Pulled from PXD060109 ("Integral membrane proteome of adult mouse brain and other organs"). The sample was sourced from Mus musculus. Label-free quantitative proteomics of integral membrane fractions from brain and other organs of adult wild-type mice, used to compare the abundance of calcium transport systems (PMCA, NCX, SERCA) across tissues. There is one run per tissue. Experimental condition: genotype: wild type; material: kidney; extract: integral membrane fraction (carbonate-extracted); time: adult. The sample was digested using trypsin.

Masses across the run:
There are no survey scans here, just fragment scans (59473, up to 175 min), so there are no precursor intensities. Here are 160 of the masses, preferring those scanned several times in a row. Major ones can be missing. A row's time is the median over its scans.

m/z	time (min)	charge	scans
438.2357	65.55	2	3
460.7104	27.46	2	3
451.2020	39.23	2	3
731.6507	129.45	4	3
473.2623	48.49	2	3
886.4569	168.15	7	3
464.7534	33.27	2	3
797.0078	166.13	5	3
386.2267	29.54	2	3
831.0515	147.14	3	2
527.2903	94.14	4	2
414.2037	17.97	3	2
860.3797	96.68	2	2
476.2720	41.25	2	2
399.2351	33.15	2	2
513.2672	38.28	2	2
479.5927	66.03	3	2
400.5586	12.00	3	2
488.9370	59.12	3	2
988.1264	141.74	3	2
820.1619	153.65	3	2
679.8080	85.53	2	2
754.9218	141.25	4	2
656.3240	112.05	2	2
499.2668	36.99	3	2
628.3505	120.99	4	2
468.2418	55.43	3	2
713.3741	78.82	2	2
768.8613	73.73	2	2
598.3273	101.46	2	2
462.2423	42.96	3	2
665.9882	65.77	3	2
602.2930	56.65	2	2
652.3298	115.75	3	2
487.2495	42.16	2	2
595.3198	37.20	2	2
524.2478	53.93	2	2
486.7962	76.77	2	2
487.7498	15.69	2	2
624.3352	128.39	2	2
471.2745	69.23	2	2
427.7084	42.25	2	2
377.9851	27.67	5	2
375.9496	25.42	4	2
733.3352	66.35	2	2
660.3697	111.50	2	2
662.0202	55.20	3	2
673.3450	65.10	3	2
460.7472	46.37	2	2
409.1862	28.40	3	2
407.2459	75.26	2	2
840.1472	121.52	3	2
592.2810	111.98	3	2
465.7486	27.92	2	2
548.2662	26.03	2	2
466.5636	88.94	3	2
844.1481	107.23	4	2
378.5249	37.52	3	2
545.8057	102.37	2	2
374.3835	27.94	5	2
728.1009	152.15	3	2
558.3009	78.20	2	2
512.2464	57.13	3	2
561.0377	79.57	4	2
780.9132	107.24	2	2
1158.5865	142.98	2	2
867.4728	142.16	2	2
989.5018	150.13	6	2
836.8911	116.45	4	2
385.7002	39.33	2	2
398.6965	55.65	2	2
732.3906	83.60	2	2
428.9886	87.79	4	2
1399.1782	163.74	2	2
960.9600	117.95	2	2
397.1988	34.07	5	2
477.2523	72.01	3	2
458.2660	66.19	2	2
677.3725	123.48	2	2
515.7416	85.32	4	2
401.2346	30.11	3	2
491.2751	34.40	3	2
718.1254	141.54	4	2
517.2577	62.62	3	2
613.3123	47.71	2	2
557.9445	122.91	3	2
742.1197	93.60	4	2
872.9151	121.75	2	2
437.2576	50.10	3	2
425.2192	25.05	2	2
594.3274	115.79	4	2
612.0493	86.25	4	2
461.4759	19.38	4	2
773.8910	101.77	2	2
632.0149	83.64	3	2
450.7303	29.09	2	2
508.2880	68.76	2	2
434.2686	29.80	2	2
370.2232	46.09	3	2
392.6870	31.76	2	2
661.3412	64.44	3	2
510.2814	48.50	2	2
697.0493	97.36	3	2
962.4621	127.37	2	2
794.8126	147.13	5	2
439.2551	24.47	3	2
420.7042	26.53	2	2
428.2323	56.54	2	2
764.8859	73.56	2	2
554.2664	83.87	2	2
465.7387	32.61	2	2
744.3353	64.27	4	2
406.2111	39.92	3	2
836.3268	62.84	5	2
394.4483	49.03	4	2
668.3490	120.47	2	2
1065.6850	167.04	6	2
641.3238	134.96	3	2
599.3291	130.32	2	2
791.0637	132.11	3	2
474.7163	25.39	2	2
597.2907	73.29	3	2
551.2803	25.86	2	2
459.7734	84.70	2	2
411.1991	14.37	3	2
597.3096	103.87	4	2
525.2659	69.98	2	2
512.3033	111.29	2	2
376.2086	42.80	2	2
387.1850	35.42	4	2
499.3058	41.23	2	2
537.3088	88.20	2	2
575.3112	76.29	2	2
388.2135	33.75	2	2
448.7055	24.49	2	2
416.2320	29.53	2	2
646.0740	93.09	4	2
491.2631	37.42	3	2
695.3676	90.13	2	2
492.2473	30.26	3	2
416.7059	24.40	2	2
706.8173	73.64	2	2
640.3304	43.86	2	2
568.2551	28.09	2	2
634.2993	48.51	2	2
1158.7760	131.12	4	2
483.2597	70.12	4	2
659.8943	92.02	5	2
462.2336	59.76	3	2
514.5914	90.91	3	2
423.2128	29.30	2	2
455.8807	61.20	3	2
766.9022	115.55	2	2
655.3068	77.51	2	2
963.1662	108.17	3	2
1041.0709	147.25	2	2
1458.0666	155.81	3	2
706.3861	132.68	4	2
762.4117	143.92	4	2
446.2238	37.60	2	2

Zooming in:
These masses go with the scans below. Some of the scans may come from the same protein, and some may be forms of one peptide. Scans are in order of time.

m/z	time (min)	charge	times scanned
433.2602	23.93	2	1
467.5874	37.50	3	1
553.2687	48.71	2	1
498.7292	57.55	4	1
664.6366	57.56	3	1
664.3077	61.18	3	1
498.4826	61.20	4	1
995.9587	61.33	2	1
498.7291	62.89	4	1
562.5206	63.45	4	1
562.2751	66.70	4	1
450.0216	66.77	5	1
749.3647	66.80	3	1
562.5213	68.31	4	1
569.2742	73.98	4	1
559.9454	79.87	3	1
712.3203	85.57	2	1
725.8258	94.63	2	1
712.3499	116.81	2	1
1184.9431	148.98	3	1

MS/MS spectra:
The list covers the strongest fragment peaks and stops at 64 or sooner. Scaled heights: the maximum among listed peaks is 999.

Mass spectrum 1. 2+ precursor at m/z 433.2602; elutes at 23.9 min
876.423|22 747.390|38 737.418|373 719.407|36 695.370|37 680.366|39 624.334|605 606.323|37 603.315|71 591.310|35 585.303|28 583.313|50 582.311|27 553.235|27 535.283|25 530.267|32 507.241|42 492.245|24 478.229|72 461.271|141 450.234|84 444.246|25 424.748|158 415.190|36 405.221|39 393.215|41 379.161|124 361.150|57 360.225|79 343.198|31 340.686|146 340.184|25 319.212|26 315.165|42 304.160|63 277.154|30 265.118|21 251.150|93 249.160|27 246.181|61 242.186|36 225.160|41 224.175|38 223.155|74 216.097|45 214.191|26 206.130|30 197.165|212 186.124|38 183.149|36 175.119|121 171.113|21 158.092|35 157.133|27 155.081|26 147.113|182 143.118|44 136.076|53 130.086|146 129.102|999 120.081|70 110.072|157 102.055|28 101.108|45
Peak annotations: y1 +K 147.113, y2 +V 246.181, y3 +N 360.225, y4 +T 461.271, y5 +Y 624.334, y6 +I 737.418, b2 +KI 242.186, b6 719.407, y1-H2O 129.102, y1-NH3 130.086, y3-NH3 343.198, y4-NH3 444.246, y5-H2O 606.323, y5-NH3++ 304.160, b2-H2O 224.175, b2-NH3 225.160, b5-NH3 603.315, a1 101.108, a2 214.191, prec-NH3++ 424.748, internal TN 216.097, internal IY-CO 249.160, internal YT 265.118, internal IY 277.154, internal TNV 315.165, internal YTN-H2O 361.150, internal YTN 379.161, internal YTNV 478.229, internal IYTN 492.245, immonium Y 136.076
Top hit: KIYTNVK 0.99
From: Transmembrane 9 superfamily member 3 (Tm9sf3, Q9ET30)

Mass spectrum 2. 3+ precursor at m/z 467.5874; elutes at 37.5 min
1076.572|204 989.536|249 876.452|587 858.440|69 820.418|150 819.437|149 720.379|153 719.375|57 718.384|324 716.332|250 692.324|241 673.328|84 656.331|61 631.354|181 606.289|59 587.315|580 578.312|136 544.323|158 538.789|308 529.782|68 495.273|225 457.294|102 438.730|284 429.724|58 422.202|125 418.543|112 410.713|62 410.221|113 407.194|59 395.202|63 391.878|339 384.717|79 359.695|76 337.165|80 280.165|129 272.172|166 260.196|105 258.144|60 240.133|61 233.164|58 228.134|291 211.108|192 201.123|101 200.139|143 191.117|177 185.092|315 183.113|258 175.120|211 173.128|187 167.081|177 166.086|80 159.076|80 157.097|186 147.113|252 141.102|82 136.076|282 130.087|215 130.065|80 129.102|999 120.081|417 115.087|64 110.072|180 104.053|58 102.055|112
Peak annotations: y1 +R 175.120, y2 +P 272.172, y4 +GK 457.294, y5 +S 544.323, y6 +S 631.354, y7 +S 718.384, y7++ 359.695, y8 +T 819.437, y8++ 410.221, y9 +G 876.452, y9++ 438.730, y10 +L 989.536, y10++ 495.273, y11 +S 1076.572, y11++ 538.789, y12++ +P 587.315, y12+++ 391.878, b2 +IN 228.134, y9-H2O 858.440, y9-H2O++ 429.724, y11-H2O++ 529.782, y12-H2O++ 578.312, b2-NH3 211.108, a2 200.139, internal PS-CO 157.097, internal GT 159.076, internal PS-H2O 167.081, internal SL-CO 173.128, internal SL-H2O 183.113, internal PS 185.092, internal SL 201.123, internal SLG-H2O 240.133, internal SLG 258.144
Top hit: INPSLGTSSSGKPR 0.99
From: Growth hormone receptor (Ghr, P16882)

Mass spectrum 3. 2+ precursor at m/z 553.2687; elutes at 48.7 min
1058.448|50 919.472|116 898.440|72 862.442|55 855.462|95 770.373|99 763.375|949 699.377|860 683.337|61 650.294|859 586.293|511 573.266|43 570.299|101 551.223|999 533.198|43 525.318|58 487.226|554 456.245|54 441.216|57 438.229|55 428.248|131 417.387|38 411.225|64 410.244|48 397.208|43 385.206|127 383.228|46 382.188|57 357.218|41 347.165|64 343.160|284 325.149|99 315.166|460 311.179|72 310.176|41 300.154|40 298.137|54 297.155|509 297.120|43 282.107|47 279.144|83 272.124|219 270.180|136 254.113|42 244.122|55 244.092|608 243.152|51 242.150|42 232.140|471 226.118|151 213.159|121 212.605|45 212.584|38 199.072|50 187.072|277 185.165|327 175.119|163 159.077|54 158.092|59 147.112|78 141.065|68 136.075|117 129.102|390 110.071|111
Peak annotations: y1 +R 175.119, y2 +G 232.140, y3 +D 347.165, y5 +GM[+15.9949] 551.223, y6 +V 650.294, y7 +L 763.375, y7++ 382.188, y8 +V 862.442, y9 +G 919.472, b2 +AD 187.072, b3 +G 244.092, b4 +V 343.160, b5 +L 456.245, y1-NH3 158.092, y5-CH4SO 487.226, y6-CH4SO 586.293, y7-CH4SO 699.377, y9-CH4SO 855.462, b4-H2O 325.149, a2 159.077, a4 315.166, a5 428.248, internal VL-CO 185.165, internal VL 213.159, internal GVL 270.180, internal DGV 272.124, internal DGVL 385.206
Top hit: ADGVLVGM[+15.9949]DGR 0.99
From: PDZK1-interacting protein 1 (Pdzk1ip1, Q9CQH0)

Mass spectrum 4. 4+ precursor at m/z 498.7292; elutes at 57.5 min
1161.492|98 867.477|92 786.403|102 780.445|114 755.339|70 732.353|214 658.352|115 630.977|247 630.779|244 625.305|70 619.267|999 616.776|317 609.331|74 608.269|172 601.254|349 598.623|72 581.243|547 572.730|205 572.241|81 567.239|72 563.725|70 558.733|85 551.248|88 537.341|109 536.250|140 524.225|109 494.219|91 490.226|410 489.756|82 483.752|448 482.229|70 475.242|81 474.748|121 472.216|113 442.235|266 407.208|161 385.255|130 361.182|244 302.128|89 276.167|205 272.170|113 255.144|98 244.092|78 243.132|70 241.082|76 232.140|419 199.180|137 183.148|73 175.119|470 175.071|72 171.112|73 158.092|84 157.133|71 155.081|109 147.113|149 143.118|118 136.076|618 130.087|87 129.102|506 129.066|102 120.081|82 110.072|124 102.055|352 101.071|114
Peak annotations: y1 +R 175.119, y2 +G 232.140, y3 +E 361.182, y4 +E 490.226, y5 +E 619.267, y6 +L 732.353, b2 +SS 175.071, b7 755.339, b9++ +YE 524.225, b10 +N 1161.492, b10++ 581.243, b11++ +V 630.779, y1-NH3 158.092, y4-H2O 472.216, y5-H2O 601.254, y7-H2O++ 407.208, b10-H2O++ 572.241, b10-NH3++ 572.730, internal LE 243.132, internal EN 244.092, immonium E 102.055, immonium H 110.072, immonium Y 136.076
Top hit: SSEHKN[+0.9840]AYENVLEEEGR 0.85; SSEHKNAYEN[+0.9840]VLEEEGR 0.05
From: PDZK1-interacting protein 1 (Pdzk1ip1, Q9CQH0)

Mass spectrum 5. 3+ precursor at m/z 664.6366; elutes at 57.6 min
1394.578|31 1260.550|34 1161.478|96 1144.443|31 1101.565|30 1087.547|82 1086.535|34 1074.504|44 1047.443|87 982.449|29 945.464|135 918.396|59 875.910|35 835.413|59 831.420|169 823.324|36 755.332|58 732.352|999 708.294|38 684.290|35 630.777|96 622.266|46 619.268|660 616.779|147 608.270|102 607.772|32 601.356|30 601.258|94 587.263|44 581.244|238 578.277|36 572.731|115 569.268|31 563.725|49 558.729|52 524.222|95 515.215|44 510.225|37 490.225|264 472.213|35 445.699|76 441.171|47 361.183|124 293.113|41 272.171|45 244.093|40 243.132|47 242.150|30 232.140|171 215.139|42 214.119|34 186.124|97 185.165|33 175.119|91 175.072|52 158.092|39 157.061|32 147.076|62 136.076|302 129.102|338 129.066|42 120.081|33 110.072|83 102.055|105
Same neutral mass as scan 4, in a different charge state and at about the same time. Recurring here: that scan's b10++, b11++, y1, y2, y3, y4, y5 and y6.
Peak annotations: y1 +R 175.119, y2 +G 232.140, y3 +E 361.183, y4 +E 490.225, y5 +E 619.268, y6 +L 732.352, y7 +V 831.420, y8 +N 945.464, y9 +E 1074.504, b2 +SS 175.072, b4 +EH 441.171, b5 +K 569.268, b6 +N[+0.9840] 684.290, b7 +A 755.332, b8 +Y 918.396, b9 +E 1047.443, b9++ 524.222, b10 +N 1161.478, b10++ 581.244, b11 +V 1260.550, b11++ 630.777, y1-NH3 158.092, y4-H2O 472.213, y5-H2O 601.258, b2-H2O 157.061, b9-H2O++ 515.215, b10-NH3 1144.443, b10-NH3++ 572.731, b11-NH3++ 622.266, a2 147.076, internal NV-CO 186.124, internal NV 214.119, internal LE-CO 215.139, internal LE 243.132, internal EN 244.093, internal YE 293.113, immonium E 102.055, immonium H 110.072, immonium Y 136.076
Top hit: SSEHKN[+0.9840]AYENVLEEEGR 0.95
From: PDZK1-interacting protein 1 (Pdzk1ip1, Q9CQH0)

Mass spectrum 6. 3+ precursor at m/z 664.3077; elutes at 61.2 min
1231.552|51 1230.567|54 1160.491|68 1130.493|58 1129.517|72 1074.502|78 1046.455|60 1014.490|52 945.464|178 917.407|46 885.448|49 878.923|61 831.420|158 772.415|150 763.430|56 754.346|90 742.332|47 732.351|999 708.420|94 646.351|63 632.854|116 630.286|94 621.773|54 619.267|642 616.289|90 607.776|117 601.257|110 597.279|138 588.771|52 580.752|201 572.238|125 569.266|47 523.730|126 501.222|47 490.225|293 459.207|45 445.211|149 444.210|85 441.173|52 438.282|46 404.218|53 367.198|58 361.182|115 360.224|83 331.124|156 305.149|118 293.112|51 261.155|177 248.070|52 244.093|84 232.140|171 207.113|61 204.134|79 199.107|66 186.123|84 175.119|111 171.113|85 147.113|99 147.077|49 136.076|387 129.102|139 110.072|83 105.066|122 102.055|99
Against scan 4, this peptide measures about 0.99 Da lighter. Recurring here: scan 4's y1, y2, y3, y4, y5 and y6. Shifted by that mass, divided by the ion's charge: that scan's b7 to 754.346, b9++ to 523.730, b10 to 1160.491, b10++ to 580.752, b11++ to 630.286.
Peak annotations: y1 +R 175.119, y2 +G 232.140, y3 +E 361.182, y4 +E 490.225, y5 +E 619.267, y6 +L 732.351, y7 +V 831.420, y8 +N 945.464, y9 +E 1074.502, b4 441.173, b5 +K 569.266, b7 +NA 754.346, b8 +Y 917.407, b8++ 459.207, b9 +E 1046.455, b9++ 523.730, b10 +N 1160.491, b10++ 580.752, b11++ +V 630.286, y5-H2O 601.257, b10-NH3++ 572.238, b11-NH3++ 621.773, a2 147.077, internal EN 244.093, internal YE 293.112, internal LEEE 501.222, immonium E 102.055, immonium H 110.072, immonium Y 136.076
Top hit: SSEHKNAYENVLEEEGR 0.99
From: PDZK1-interacting protein 1 (Pdzk1ip1, Q9CQH0)

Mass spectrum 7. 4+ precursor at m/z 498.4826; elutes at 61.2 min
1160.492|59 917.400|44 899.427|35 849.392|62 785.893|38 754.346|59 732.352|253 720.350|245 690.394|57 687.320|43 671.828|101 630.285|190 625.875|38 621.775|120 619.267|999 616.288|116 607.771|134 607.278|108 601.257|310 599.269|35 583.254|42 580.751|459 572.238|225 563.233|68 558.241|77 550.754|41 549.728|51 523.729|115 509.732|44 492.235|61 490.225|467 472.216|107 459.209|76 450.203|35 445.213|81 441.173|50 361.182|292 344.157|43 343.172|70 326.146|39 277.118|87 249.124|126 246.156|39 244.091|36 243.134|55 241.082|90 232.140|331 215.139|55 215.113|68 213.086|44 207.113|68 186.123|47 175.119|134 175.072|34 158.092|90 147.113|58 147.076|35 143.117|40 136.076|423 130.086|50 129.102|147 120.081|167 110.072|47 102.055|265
The same neutral mass as scan 6, in a different charge state and at about the same time. Shared peaks include scan 6's b10++, b11++, y1, y2, y3, y4, y5 and y6.
Peak annotations: y1 +R 175.119, y2 +G 232.140, y3 +E 361.182, y4 +E 490.225, y5 +E 619.267, y6 +L 732.352, b2 +SS 175.072, b4 +EH 441.173, b7 +KNA 754.346, b8++ +Y 459.209, b9++ +E 523.729, b10 +N 1160.492, b10++ 580.751, b11++ +V 630.285, y1-NH3 158.092, y2-NH3 215.113, y3-H2O 343.172, y3-NH3 344.157, y4-H2O 472.216, y5-H2O 601.257, b8-H2O++ 450.203, b10-NH3++ 572.238, b11-NH3++ 621.775, a2 147.076, internal LE-CO 215.139, internal LE 243.134, internal EN 244.091, immonium E 102.055, immonium H 110.072, immonium Y 136.076
Top hit: SSEHKNAYENVLEEEGR 0.99
From: PDZK1-interacting protein 1 (Pdzk1ip1, Q9CQH0)

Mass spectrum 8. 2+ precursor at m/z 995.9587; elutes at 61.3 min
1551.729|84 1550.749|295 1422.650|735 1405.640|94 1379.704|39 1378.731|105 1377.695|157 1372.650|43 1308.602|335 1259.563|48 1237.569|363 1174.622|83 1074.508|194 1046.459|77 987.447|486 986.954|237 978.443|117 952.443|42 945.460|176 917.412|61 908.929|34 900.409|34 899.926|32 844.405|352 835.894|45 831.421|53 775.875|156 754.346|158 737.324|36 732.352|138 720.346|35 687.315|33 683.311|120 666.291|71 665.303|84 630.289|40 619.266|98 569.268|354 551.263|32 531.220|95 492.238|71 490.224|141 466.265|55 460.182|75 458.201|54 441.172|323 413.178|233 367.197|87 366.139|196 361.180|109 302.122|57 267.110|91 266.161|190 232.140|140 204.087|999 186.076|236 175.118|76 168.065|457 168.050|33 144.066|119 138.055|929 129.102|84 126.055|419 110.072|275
The same neutral mass as scan 7, in a different charge state and at about the same time. Recurring here: scan 7's b7, b11++, y1, y2, y3, y4, y5 and y6.
Peak annotations: y1 +R 175.118, y2 +G 232.140, y3 +E 361.180, y4 +E 490.224, y5 +E 619.266, y6 +L 732.352, y7 +V 831.421, y8 +N 945.460, y9 +E 1074.508, y10 +Y 1237.569, y11 +A 1308.602, y12 +N 1422.650, y13 +K 1550.749, y13++ 775.875, y14++ +H 844.405, y15++ +E 908.929, y16++ +S 952.443, b4 441.172, b5 +K 569.268, b6 +N 683.311, b7 +A 754.346, b8 +Y 917.412, b9 +E 1046.459, b11 +NV 1259.563, b11++ 630.289, b12 +L 1372.650, y12-NH3 1405.640, y14-NH3++ 835.894, y15-H2O++ 899.926, y15-NH3++ 900.409, b5-H2O 551.263, b6-H2O 665.303, b6-NH3 666.291, b7-NH3 737.324, a4 413.178, prec-H2O++ 986.954, prec-NH3++ 987.447, internal HK 266.161, internal EH 267.110, immonium H 110.072
Top hit: SSEHKNAYENVLEEEGR 0.99
From: PDZK1-interacting protein 1 (Pdzk1ip1, Q9CQH0)

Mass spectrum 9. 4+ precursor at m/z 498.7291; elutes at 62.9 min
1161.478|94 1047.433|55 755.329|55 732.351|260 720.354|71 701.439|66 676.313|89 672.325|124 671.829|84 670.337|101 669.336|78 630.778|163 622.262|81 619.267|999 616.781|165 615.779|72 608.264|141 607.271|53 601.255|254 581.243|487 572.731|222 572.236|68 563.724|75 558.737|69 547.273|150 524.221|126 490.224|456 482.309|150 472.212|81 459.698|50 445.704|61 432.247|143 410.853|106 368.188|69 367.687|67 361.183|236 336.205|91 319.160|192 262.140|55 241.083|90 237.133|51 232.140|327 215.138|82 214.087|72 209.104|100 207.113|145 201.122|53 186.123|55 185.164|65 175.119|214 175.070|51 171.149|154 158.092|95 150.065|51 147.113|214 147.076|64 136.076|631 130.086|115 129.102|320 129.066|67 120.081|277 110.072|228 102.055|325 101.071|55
Same precursor as scan 4, but 5 min later. Recurring here: that scan's b10++, b11++, y1, y2, y3, y4, y5 and y6.
Peak annotations: y1 +R 175.119, y2 +G 232.140, y3 +E 361.183, y4 +E 490.224, y5 +E 619.267, y6 +L 732.351, b2 +SS 175.070, b7 755.329, b8++ +Y 459.698, b9 +E 1047.433, b9++ 524.221, b10 +N 1161.478, b10++ 581.243, b11++ +V 630.778, y1-NH3 158.092, y4-H2O 472.212, y5-H2O 601.255, b10-H2O++ 572.236, b10-NH3++ 572.731, b11-NH3++ 622.262, a2 147.076, immonium E 102.055, immonium H 110.072, immonium Y 136.076
Top hit: SSEHKN[+0.9840]AYENVLEEEGR 0.90
From: PDZK1-interacting protein 1 (Pdzk1ip1, Q9CQH0)

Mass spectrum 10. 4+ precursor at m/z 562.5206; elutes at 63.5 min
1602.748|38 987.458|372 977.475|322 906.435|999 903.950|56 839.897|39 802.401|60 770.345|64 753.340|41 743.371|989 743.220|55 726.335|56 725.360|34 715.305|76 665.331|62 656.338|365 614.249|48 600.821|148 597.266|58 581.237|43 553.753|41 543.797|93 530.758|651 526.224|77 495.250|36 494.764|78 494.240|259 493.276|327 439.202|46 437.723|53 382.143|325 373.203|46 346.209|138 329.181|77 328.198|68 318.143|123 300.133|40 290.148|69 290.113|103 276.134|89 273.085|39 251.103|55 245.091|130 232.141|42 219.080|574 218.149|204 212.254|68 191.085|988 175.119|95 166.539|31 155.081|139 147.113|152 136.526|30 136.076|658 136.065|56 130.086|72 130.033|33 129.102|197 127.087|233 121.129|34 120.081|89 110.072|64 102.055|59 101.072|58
Peak annotations: y1 +R 175.119, y6++ 373.203, y7++ +E 437.723, y9++ +VL 543.797, y10++ +N 600.821, y11++ +E 665.331, y14++ +N[+0.9840]AY 839.897, y15++ +K 903.950, b10++ 581.237, b17++ 987.458, y11-H2O++ 656.338, b5-H2O++ 276.134, immonium E 102.055, immonium H 110.072, immonium Y 136.076
Top hit: SSEHKN[+0.9840]AYENVLEEEGRVR 0.95
From: PDZK1-interacting protein 1 (Pdzk1ip1, Q9CQH0)

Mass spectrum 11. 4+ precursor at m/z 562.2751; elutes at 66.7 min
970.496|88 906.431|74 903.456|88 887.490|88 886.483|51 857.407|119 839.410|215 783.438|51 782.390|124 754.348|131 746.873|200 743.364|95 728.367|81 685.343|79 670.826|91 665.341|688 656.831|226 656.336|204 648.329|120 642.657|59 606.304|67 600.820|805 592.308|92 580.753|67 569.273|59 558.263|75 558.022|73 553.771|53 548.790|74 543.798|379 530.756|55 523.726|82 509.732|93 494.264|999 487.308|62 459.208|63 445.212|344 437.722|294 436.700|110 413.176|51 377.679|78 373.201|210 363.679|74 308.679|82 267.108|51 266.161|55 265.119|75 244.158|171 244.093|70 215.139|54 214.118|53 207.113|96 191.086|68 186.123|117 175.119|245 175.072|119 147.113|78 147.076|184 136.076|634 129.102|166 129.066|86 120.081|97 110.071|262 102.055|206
Against scan 10, the neutral mass is about 0.98 Da lighter. Shared peaks include that scan's y1, y6++, y7++, y9++, y10++ and y11++. Shifted by that mass, divided by the ion's charge: that scan's b10++ to 580.753, y14++ to 839.410, y15++ to 903.456.
Peak annotations: y1 +R 175.119, y4 +GRV 487.308, y4++ 244.158, y5++ +E 308.679, y6++ +E 373.201, y7++ +E 437.722, y8++ +L 494.264, y9++ +V 543.798, y10++ +N 600.820, y11++ +E 665.341, y12++ +Y 746.873, y13++ +A 782.390, y14++ +N 839.410, y15++ +K 903.456, y16+++ +H 648.329, b2 +SS 175.072, b5 +EHK 569.273, b7 +NA 754.348, b7++ 377.679, b8++ +Y 459.208, b9++ +E 523.726, b10++ +N 580.753, y6-NH3 728.367, y7-NH3 857.407, y8-NH3 970.496, y10-NH3++ 592.308, y11-H2O++ 656.336, y11-NH3++ 656.831, a2 147.076, prec-NH3++++ 558.022, internal NV-CO 186.123, internal NV 214.118, internal EN 244.093, internal HK 266.161, internal EH 267.108, immonium E 102.055, immonium H 110.071, immonium Y 136.076
Top hit: SSEHKNAYENVLEEEGRVR 0.99
From: PDZK1-interacting protein 1 (Pdzk1ip1, Q9CQH0)

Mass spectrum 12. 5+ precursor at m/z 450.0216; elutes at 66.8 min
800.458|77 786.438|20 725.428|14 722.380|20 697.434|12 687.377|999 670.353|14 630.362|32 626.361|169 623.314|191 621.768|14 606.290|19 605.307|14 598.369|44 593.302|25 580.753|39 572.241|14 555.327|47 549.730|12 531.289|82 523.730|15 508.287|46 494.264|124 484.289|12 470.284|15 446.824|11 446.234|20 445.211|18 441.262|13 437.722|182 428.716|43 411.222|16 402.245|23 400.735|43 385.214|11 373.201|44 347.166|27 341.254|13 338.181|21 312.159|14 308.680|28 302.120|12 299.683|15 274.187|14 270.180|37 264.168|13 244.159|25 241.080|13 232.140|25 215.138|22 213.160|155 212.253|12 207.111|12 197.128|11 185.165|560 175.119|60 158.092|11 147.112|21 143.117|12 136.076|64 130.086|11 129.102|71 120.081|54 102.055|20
Same neutral mass as scan 11, in a different charge state and at about the same time. Shared peaks include scan 11's b9++, b10++, y1, y4++, y5++, y6++, y7++ and y8++.
Peak annotations: y1 +R 175.119, y2 +V 274.187, y4++ +GR 244.159, y5++ +E 308.680, y6++ +E 373.201, y7++ +E 437.722, y8++ +L 494.264, b9++ 523.730, b10++ +N 580.753, y1-NH3 158.092, y4-NH3 470.284, y7-H2O++ 428.716, b10-NH3++ 572.241, b11-NH3++ 621.768, immonium E 102.055, immonium Y 136.076
Top hit: SSEHKNAYENVLEEEGRVR 0.99
From: PDZK1-interacting protein 1 (Pdzk1ip1, Q9CQH0)

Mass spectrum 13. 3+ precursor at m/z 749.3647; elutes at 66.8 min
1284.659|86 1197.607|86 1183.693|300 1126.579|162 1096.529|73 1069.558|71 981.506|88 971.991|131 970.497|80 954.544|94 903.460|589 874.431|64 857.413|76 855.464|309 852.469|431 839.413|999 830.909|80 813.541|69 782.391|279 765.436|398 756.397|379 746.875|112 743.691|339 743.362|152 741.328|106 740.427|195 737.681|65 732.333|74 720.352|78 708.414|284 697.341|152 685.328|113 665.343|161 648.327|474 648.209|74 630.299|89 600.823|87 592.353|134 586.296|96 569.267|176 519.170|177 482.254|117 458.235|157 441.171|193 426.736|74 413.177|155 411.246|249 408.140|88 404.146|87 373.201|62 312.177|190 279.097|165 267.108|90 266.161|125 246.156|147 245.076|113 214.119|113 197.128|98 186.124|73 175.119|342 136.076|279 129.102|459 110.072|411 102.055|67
Same neutral mass as scan 11, in a different charge state and at about the same time. Shared peaks include scan 11's y6++, y10++, y11++, y12++, y13++, y14++, y15++ and y16+++.
Peak annotations: y1 +R 175.119, y6++ 373.201, y7 +E 874.431, y10++ +NVL 600.823, y11++ +E 665.343, y12++ +Y 746.875, y13++ +A 782.391, y14++ +N 839.413, y15++ +K 903.460, y16++ +H 971.991, y16+++ 648.327, y18+++ +SE 720.352, b4 441.171, b5 +K 569.267, y7-NH3 857.413, y8-NH3 970.497, y9-NH3 1069.558, a4 413.177, prec-H2O+++ 743.362, prec-NH3+++ 743.691, immonium E 102.055, immonium H 110.072, immonium Y 136.076
Top hit: SSEHKNAYENVLEEEGRVR 0.99
From: PDZK1-interacting protein 1 (Pdzk1ip1, Q9CQH0)

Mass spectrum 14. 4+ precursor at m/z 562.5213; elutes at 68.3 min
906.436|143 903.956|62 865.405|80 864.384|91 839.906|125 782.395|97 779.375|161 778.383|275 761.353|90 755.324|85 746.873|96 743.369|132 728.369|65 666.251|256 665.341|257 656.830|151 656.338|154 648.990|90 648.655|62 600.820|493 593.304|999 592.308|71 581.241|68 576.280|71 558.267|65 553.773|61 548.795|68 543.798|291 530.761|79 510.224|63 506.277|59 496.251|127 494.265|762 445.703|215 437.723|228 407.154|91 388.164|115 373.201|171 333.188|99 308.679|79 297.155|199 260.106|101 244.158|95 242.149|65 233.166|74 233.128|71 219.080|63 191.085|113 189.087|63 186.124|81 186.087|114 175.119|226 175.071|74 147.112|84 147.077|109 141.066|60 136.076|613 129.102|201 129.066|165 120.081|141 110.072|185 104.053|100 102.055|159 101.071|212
The same precursor as scan 10, but 5 min later. Recurring here: that scan's y1, y6++, y7++, y9++, y10++, y11++, y14++ and y15++.
Peak annotations: y1 +R 175.119, y4++ +GRV 244.158, y5++ +E 308.679, y6++ +E 373.201, y7++ +E 437.723, y8++ +L 494.265, y9++ +V 543.798, y10++ +N 600.820, y11++ +E 665.341, y12++ +Y 746.873, y13++ +A 782.395, y14++ +N[+0.9840] 839.906, y15++ +K 903.956, y16+++ +H 648.655, b2 +SS 175.071, b7 755.324, b10++ +YEN 581.241, y6-NH3 728.369, y10-NH3++ 592.308, y11-H2O++ 656.338, y11-NH3++ 656.830, a2 147.077, prec-NH3++++ 558.267, internal YEN 407.154, immonium E 102.055, immonium H 110.072, immonium Y 136.076, y16+++ isotope 648.990
Top hit: SSEHKN[+0.9840]AYENVLEEEGRVR 0.98
From: PDZK1-interacting protein 1 (Pdzk1ip1, Q9CQH0)

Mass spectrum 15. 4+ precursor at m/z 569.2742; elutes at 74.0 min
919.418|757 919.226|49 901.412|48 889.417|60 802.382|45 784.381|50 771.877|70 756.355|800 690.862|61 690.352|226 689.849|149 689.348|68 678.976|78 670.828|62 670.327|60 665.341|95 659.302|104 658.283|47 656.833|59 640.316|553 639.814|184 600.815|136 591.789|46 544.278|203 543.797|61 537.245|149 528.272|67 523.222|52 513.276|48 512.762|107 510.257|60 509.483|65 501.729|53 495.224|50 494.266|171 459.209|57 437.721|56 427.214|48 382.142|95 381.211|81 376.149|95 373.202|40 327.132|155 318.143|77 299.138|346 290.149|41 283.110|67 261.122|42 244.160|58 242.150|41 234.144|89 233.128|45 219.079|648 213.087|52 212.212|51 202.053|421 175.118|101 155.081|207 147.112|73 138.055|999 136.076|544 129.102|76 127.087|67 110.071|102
Peak annotations: y1 +R 175.118, y4++ +GRV 244.160, y6++ +EE 373.202, y7++ +E 437.721, y8++ +L 494.266, y9++ +V 543.797, y10++ +N 600.815, y11++ +E 665.341, b5++ 299.138, y11-NH3++ 656.833, b13-H2O++ 756.355, immonium H 110.071, immonium Y 136.076
Top hit: [+27.9949]-SSEHKNAYENVLEEEGRVR 0.50; SSEHK[+27.9949]NAYENVLEEEGRVR 0.10; S[+27.9949]SEHKNAYENVLEEEGRVR 0.05; SS[+27.9949]EHKNAYENVLEEEGRVR 0.05
From: PDZK1-interacting protein 1 (Pdzk1ip1, Q9CQH0), if the peptide is right

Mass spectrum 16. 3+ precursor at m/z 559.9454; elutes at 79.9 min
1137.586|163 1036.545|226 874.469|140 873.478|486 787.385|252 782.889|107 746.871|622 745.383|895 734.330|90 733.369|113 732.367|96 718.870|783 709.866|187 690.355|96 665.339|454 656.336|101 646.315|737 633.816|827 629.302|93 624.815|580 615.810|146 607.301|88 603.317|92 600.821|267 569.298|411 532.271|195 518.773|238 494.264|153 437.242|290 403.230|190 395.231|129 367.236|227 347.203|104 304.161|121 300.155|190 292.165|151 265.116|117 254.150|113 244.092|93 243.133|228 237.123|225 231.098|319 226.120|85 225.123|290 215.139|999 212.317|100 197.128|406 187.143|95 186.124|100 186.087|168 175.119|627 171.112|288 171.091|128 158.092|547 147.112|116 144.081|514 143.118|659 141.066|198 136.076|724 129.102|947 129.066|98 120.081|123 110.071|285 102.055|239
Relative to scan 11, this peptide measures about 568.26 Da lighter. Recurring here: scan 11's y1, y8++, y10++, y11++ and y12++. Moved by the same mass: that scan's b7 to 186.087 (b2 here).
Peak annotations: y1 +R 175.119, y6 745.383, y8++ +LE 494.264, y10++ +NV 600.821, y11++ +E 665.339, y12++ +Y 746.871, b2 +NA 186.087, y11-H2O++ 656.336, a2 158.092, immonium E 102.055, immonium Y 136.076
Top hit: NAYENVLEEEGRVR 0.90
From: PDZK1-interacting protein 1 (Pdzk1ip1, Q9CQH0)
Likely interfering peptide: ELGLETYKVNEVER/3 at m/z 560.29, with b2 243.133, b3 300.155, y2 304.161, y3 403.230, y4 532.271, y5 646.315, y7 873.478, y8 1036.545, y9 1137.586

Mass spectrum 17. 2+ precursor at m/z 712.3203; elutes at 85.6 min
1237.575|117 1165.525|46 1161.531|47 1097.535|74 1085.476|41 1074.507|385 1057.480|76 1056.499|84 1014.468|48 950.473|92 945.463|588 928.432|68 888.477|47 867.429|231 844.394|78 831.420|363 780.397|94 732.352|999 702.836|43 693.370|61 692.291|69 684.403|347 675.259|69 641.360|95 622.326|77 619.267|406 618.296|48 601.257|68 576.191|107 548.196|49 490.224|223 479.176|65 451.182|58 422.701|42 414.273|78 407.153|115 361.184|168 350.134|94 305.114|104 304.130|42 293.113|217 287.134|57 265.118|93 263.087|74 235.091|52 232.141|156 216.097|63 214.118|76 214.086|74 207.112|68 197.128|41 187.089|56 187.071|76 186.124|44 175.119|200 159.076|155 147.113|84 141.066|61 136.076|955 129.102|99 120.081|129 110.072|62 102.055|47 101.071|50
Relative to scan 9, the neutral mass is about 568.26 Da lighter. The peaks in common include scan 9's y1, y2, y3, y4, y5 and y6. Shifted by that mass: scan 9's b7 to 187.071 (b2 here), b9 to 479.176 (b4 here).
Peak annotations: y1 +R 175.119, y2 +G 232.141, y3 +E 361.184, y4 +E 490.224, y5 +E 619.267, y6 +L 732.352, y7 +V 831.420, y8 +N 945.463, y9 +E 1074.507, y10 +Y 1237.575, b2 +N[+0.9840]A 187.071, b3 +Y 350.134, b4 +E 479.176, b6 +NV 692.291, y5-H2O 601.257, y8-NH3 928.432, y9-H2O 1056.499, y9-NH3 1057.480, b5-NH3 576.191, b6-NH3 675.259, a2 159.076, a4 451.182, internal NV-CO 186.124, internal NV 214.118, internal YE-CO 265.118, internal YE 293.113, internal YEN 407.153, immonium E 102.055, immonium Y 136.076
Top hit: N[+0.9840]AYENVLEEEGR 0.98
From: PDZK1-interacting protein 1 (Pdzk1ip1, Q9CQH0)

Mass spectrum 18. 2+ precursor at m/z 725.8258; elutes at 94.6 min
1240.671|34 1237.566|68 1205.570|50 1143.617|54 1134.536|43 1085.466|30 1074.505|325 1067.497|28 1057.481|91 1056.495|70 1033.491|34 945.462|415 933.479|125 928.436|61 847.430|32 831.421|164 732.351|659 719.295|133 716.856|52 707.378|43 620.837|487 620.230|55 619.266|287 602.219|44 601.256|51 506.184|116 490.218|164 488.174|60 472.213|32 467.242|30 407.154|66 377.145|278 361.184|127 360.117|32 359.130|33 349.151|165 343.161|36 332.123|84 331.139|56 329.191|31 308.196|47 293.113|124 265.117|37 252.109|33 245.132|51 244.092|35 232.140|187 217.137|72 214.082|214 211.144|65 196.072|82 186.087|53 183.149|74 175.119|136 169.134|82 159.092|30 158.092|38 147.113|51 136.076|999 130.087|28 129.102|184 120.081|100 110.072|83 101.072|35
Compared with scan 17, the neutral mass is about 27.01 Da heavier. The peaks in common include scan 17's y2, y3, y5, y6, y7, y8, y9 and y10. Moved by the same mass: that scan's b2 to 214.082, b3 to 377.145, b4 to 506.184, b6 to 719.295.
Peak annotations: y1 +R 175.119, y2 +G 232.140, y3 +E 361.184, y5 +EE 619.266, y6 +L 732.351, y7 +V 831.421, y8 +N 945.462, y9 +E 1074.505, y10 +Y 1237.566, b2 +[+27.9949]-NA 214.082, b3 +Y 377.145, b4 +E 506.184, b5 +N 620.230, b6 +V 719.295, y1-NH3 158.092, y4-H2O 472.213, y5-H2O 601.256, y8-NH3 928.436, y9-H2O 1056.495, y9-NH3 1057.481, b2-H2O 196.072, b3-H2O 359.130, b3-NH3 360.117, b4-H2O 488.174, b5-H2O 602.219, a2 186.087, a3 349.151, internal EN 244.092, internal YE-CO 265.117, internal YE 293.113, internal ENV 343.161, internal YEN 407.154, immonium Y 136.076
Top hit: [+27.9949]-NAYENVLEEEGR 0.85
From: PDZK1-interacting protein 1 (Pdzk1ip1, Q9CQH0)

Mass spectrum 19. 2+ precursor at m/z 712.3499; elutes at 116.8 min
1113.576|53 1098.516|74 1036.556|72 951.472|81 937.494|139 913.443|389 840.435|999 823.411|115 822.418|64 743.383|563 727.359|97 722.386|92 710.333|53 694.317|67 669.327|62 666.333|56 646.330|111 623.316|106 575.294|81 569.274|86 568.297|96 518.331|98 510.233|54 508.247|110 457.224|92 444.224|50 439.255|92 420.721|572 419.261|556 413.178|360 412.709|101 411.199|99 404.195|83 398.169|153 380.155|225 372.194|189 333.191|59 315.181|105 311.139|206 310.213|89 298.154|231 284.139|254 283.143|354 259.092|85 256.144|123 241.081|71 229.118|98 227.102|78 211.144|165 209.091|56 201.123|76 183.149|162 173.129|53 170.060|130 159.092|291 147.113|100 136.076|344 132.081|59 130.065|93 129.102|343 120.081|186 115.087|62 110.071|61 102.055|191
Peak annotations: y1 +K 147.113, y4 +GSK 419.261, y5 +V 518.331, y6 +C[+47.9847] 669.327, y8 +PF 913.443, y8++ 457.224, b2 +YF 311.139, b3 +S 398.169, y1-H2O 129.102, b3-H2O 380.155, a2 283.143, immonium F 120.081, immonium Y 136.076
Top hit: YFSLPFC[+47.9847]VGSKK 0.90
From: Transmembrane 9 superfamily member 3 (Tm9sf3, Q9ET30)

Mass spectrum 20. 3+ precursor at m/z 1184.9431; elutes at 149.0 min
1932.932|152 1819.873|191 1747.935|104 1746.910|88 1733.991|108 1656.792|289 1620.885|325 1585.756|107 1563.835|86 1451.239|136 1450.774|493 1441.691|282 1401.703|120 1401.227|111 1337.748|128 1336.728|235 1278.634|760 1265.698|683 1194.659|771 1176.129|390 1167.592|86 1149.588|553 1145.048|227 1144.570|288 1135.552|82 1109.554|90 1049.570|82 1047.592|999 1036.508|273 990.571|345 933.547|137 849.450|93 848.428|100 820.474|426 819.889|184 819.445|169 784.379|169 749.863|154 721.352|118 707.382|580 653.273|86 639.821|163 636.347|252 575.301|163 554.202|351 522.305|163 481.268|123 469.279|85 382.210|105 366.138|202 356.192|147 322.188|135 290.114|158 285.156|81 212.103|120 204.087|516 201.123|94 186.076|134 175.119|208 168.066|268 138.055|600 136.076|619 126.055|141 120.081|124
Peak annotations: y1 +R 175.119, y2 +F 322.188, y4 +SL 522.305, y5 +N 636.347, y6 +A 707.382, y7 +I 820.474, y8 +L 933.547, y9 +G 990.571, y10 +G 1047.592, y11 +F 1194.659, y12 +A 1265.698, y13 +A 1336.728, y14 +N 1450.774, y16 +GL 1620.885, y17 +I 1733.991, b6 653.273, b9 +RNL 1036.508, b10 +L 1149.588, b10++ 575.301, b11 +E 1278.634, b11++ 639.821, b12 +Y 1441.691, b12++ 721.352, b13++ +G 749.863, b14 +S 1585.756, b15 +A 1656.792, b16 +Y 1819.873, b17 +I 1932.932, b21++ 1144.570, b14-H2O++ 784.379, b15-H2O++ 819.889, b21-H2O++ 1135.552, internal SL 201.123, internal GLN 285.156, internal GLNA 356.192, immonium F 120.081, immonium Y 136.076
Top hit: [-17.0265]-QLPESDRNLLEYGSAYIGLNAAFGGLIANSLFR 0.99
From: Transmembrane protein 126A (Tmem126a, Q9D8Y1)

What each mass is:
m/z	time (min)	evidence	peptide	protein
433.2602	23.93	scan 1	KIYTNVK	Tm9sf3
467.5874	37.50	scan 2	INPSLGTSSSGKPR	Ghr
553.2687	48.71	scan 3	ADGVLVGM[+15.9949]DGR	Pdzk1ip1
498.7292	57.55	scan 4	SSEHKN[+0.9840]AYENVLEEEGR (site uncertain)	Pdzk1ip1
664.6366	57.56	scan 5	SSEHKN[+0.9840]AYENVLEEEGR	Pdzk1ip1
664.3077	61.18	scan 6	SSEHKNAYENVLEEEGR	Pdzk1ip1
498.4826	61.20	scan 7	SSEHKNAYENVLEEEGR	Pdzk1ip1
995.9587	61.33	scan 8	SSEHKNAYENVLEEEGR	Pdzk1ip1
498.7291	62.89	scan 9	SSEHKN[+0.9840]AYENVLEEEGR	Pdzk1ip1
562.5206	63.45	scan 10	SSEHKN[+0.9840]AYENVLEEEGRVR	Pdzk1ip1
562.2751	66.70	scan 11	SSEHKNAYENVLEEEGRVR	Pdzk1ip1
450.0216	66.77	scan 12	SSEHKNAYENVLEEEGRVR	Pdzk1ip1
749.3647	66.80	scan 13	SSEHKNAYENVLEEEGRVR	Pdzk1ip1
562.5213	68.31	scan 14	SSEHKN[+0.9840]AYENVLEEEGRVR	Pdzk1ip1
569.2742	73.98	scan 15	[+27.9949]-SSEHKNAYENVLEEEGRVR (only a guess)	Pdzk1ip1, if the peptide is right
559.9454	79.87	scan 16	NAYENVLEEEGRVR	Pdzk1ip1
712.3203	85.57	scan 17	N[+0.9840]AYENVLEEEGR	Pdzk1ip1
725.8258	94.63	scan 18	[+27.9949]-NAYENVLEEEGR	Pdzk1ip1
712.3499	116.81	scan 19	YFSLPFC[+47.9847]VGSKK	Tm9sf3
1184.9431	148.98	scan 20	[-17.0265]-QLPESDRNLLEYGSAYIGLNAAFGGLIANSLFR	Tmem126a

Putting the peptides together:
- Scans 1 and 19: 2 peptides of Transmembrane 9 superfamily member 3 (Tm9sf3, Q9ET30). These scans cover residues 58-69 and 579-585 of its 587 residues.
- Scans 3, 4, 5, 6, 7, 8, 9, 10, 11, 12, 13, 14, 16, 17 and 18: 5 peptides of PDZK1-interacting protein 1 (Pdzk1ip1, Q9CQH0). These scans cover residues 72-82 and 92-110 of its 114 residues. Scan 15 may belong here too.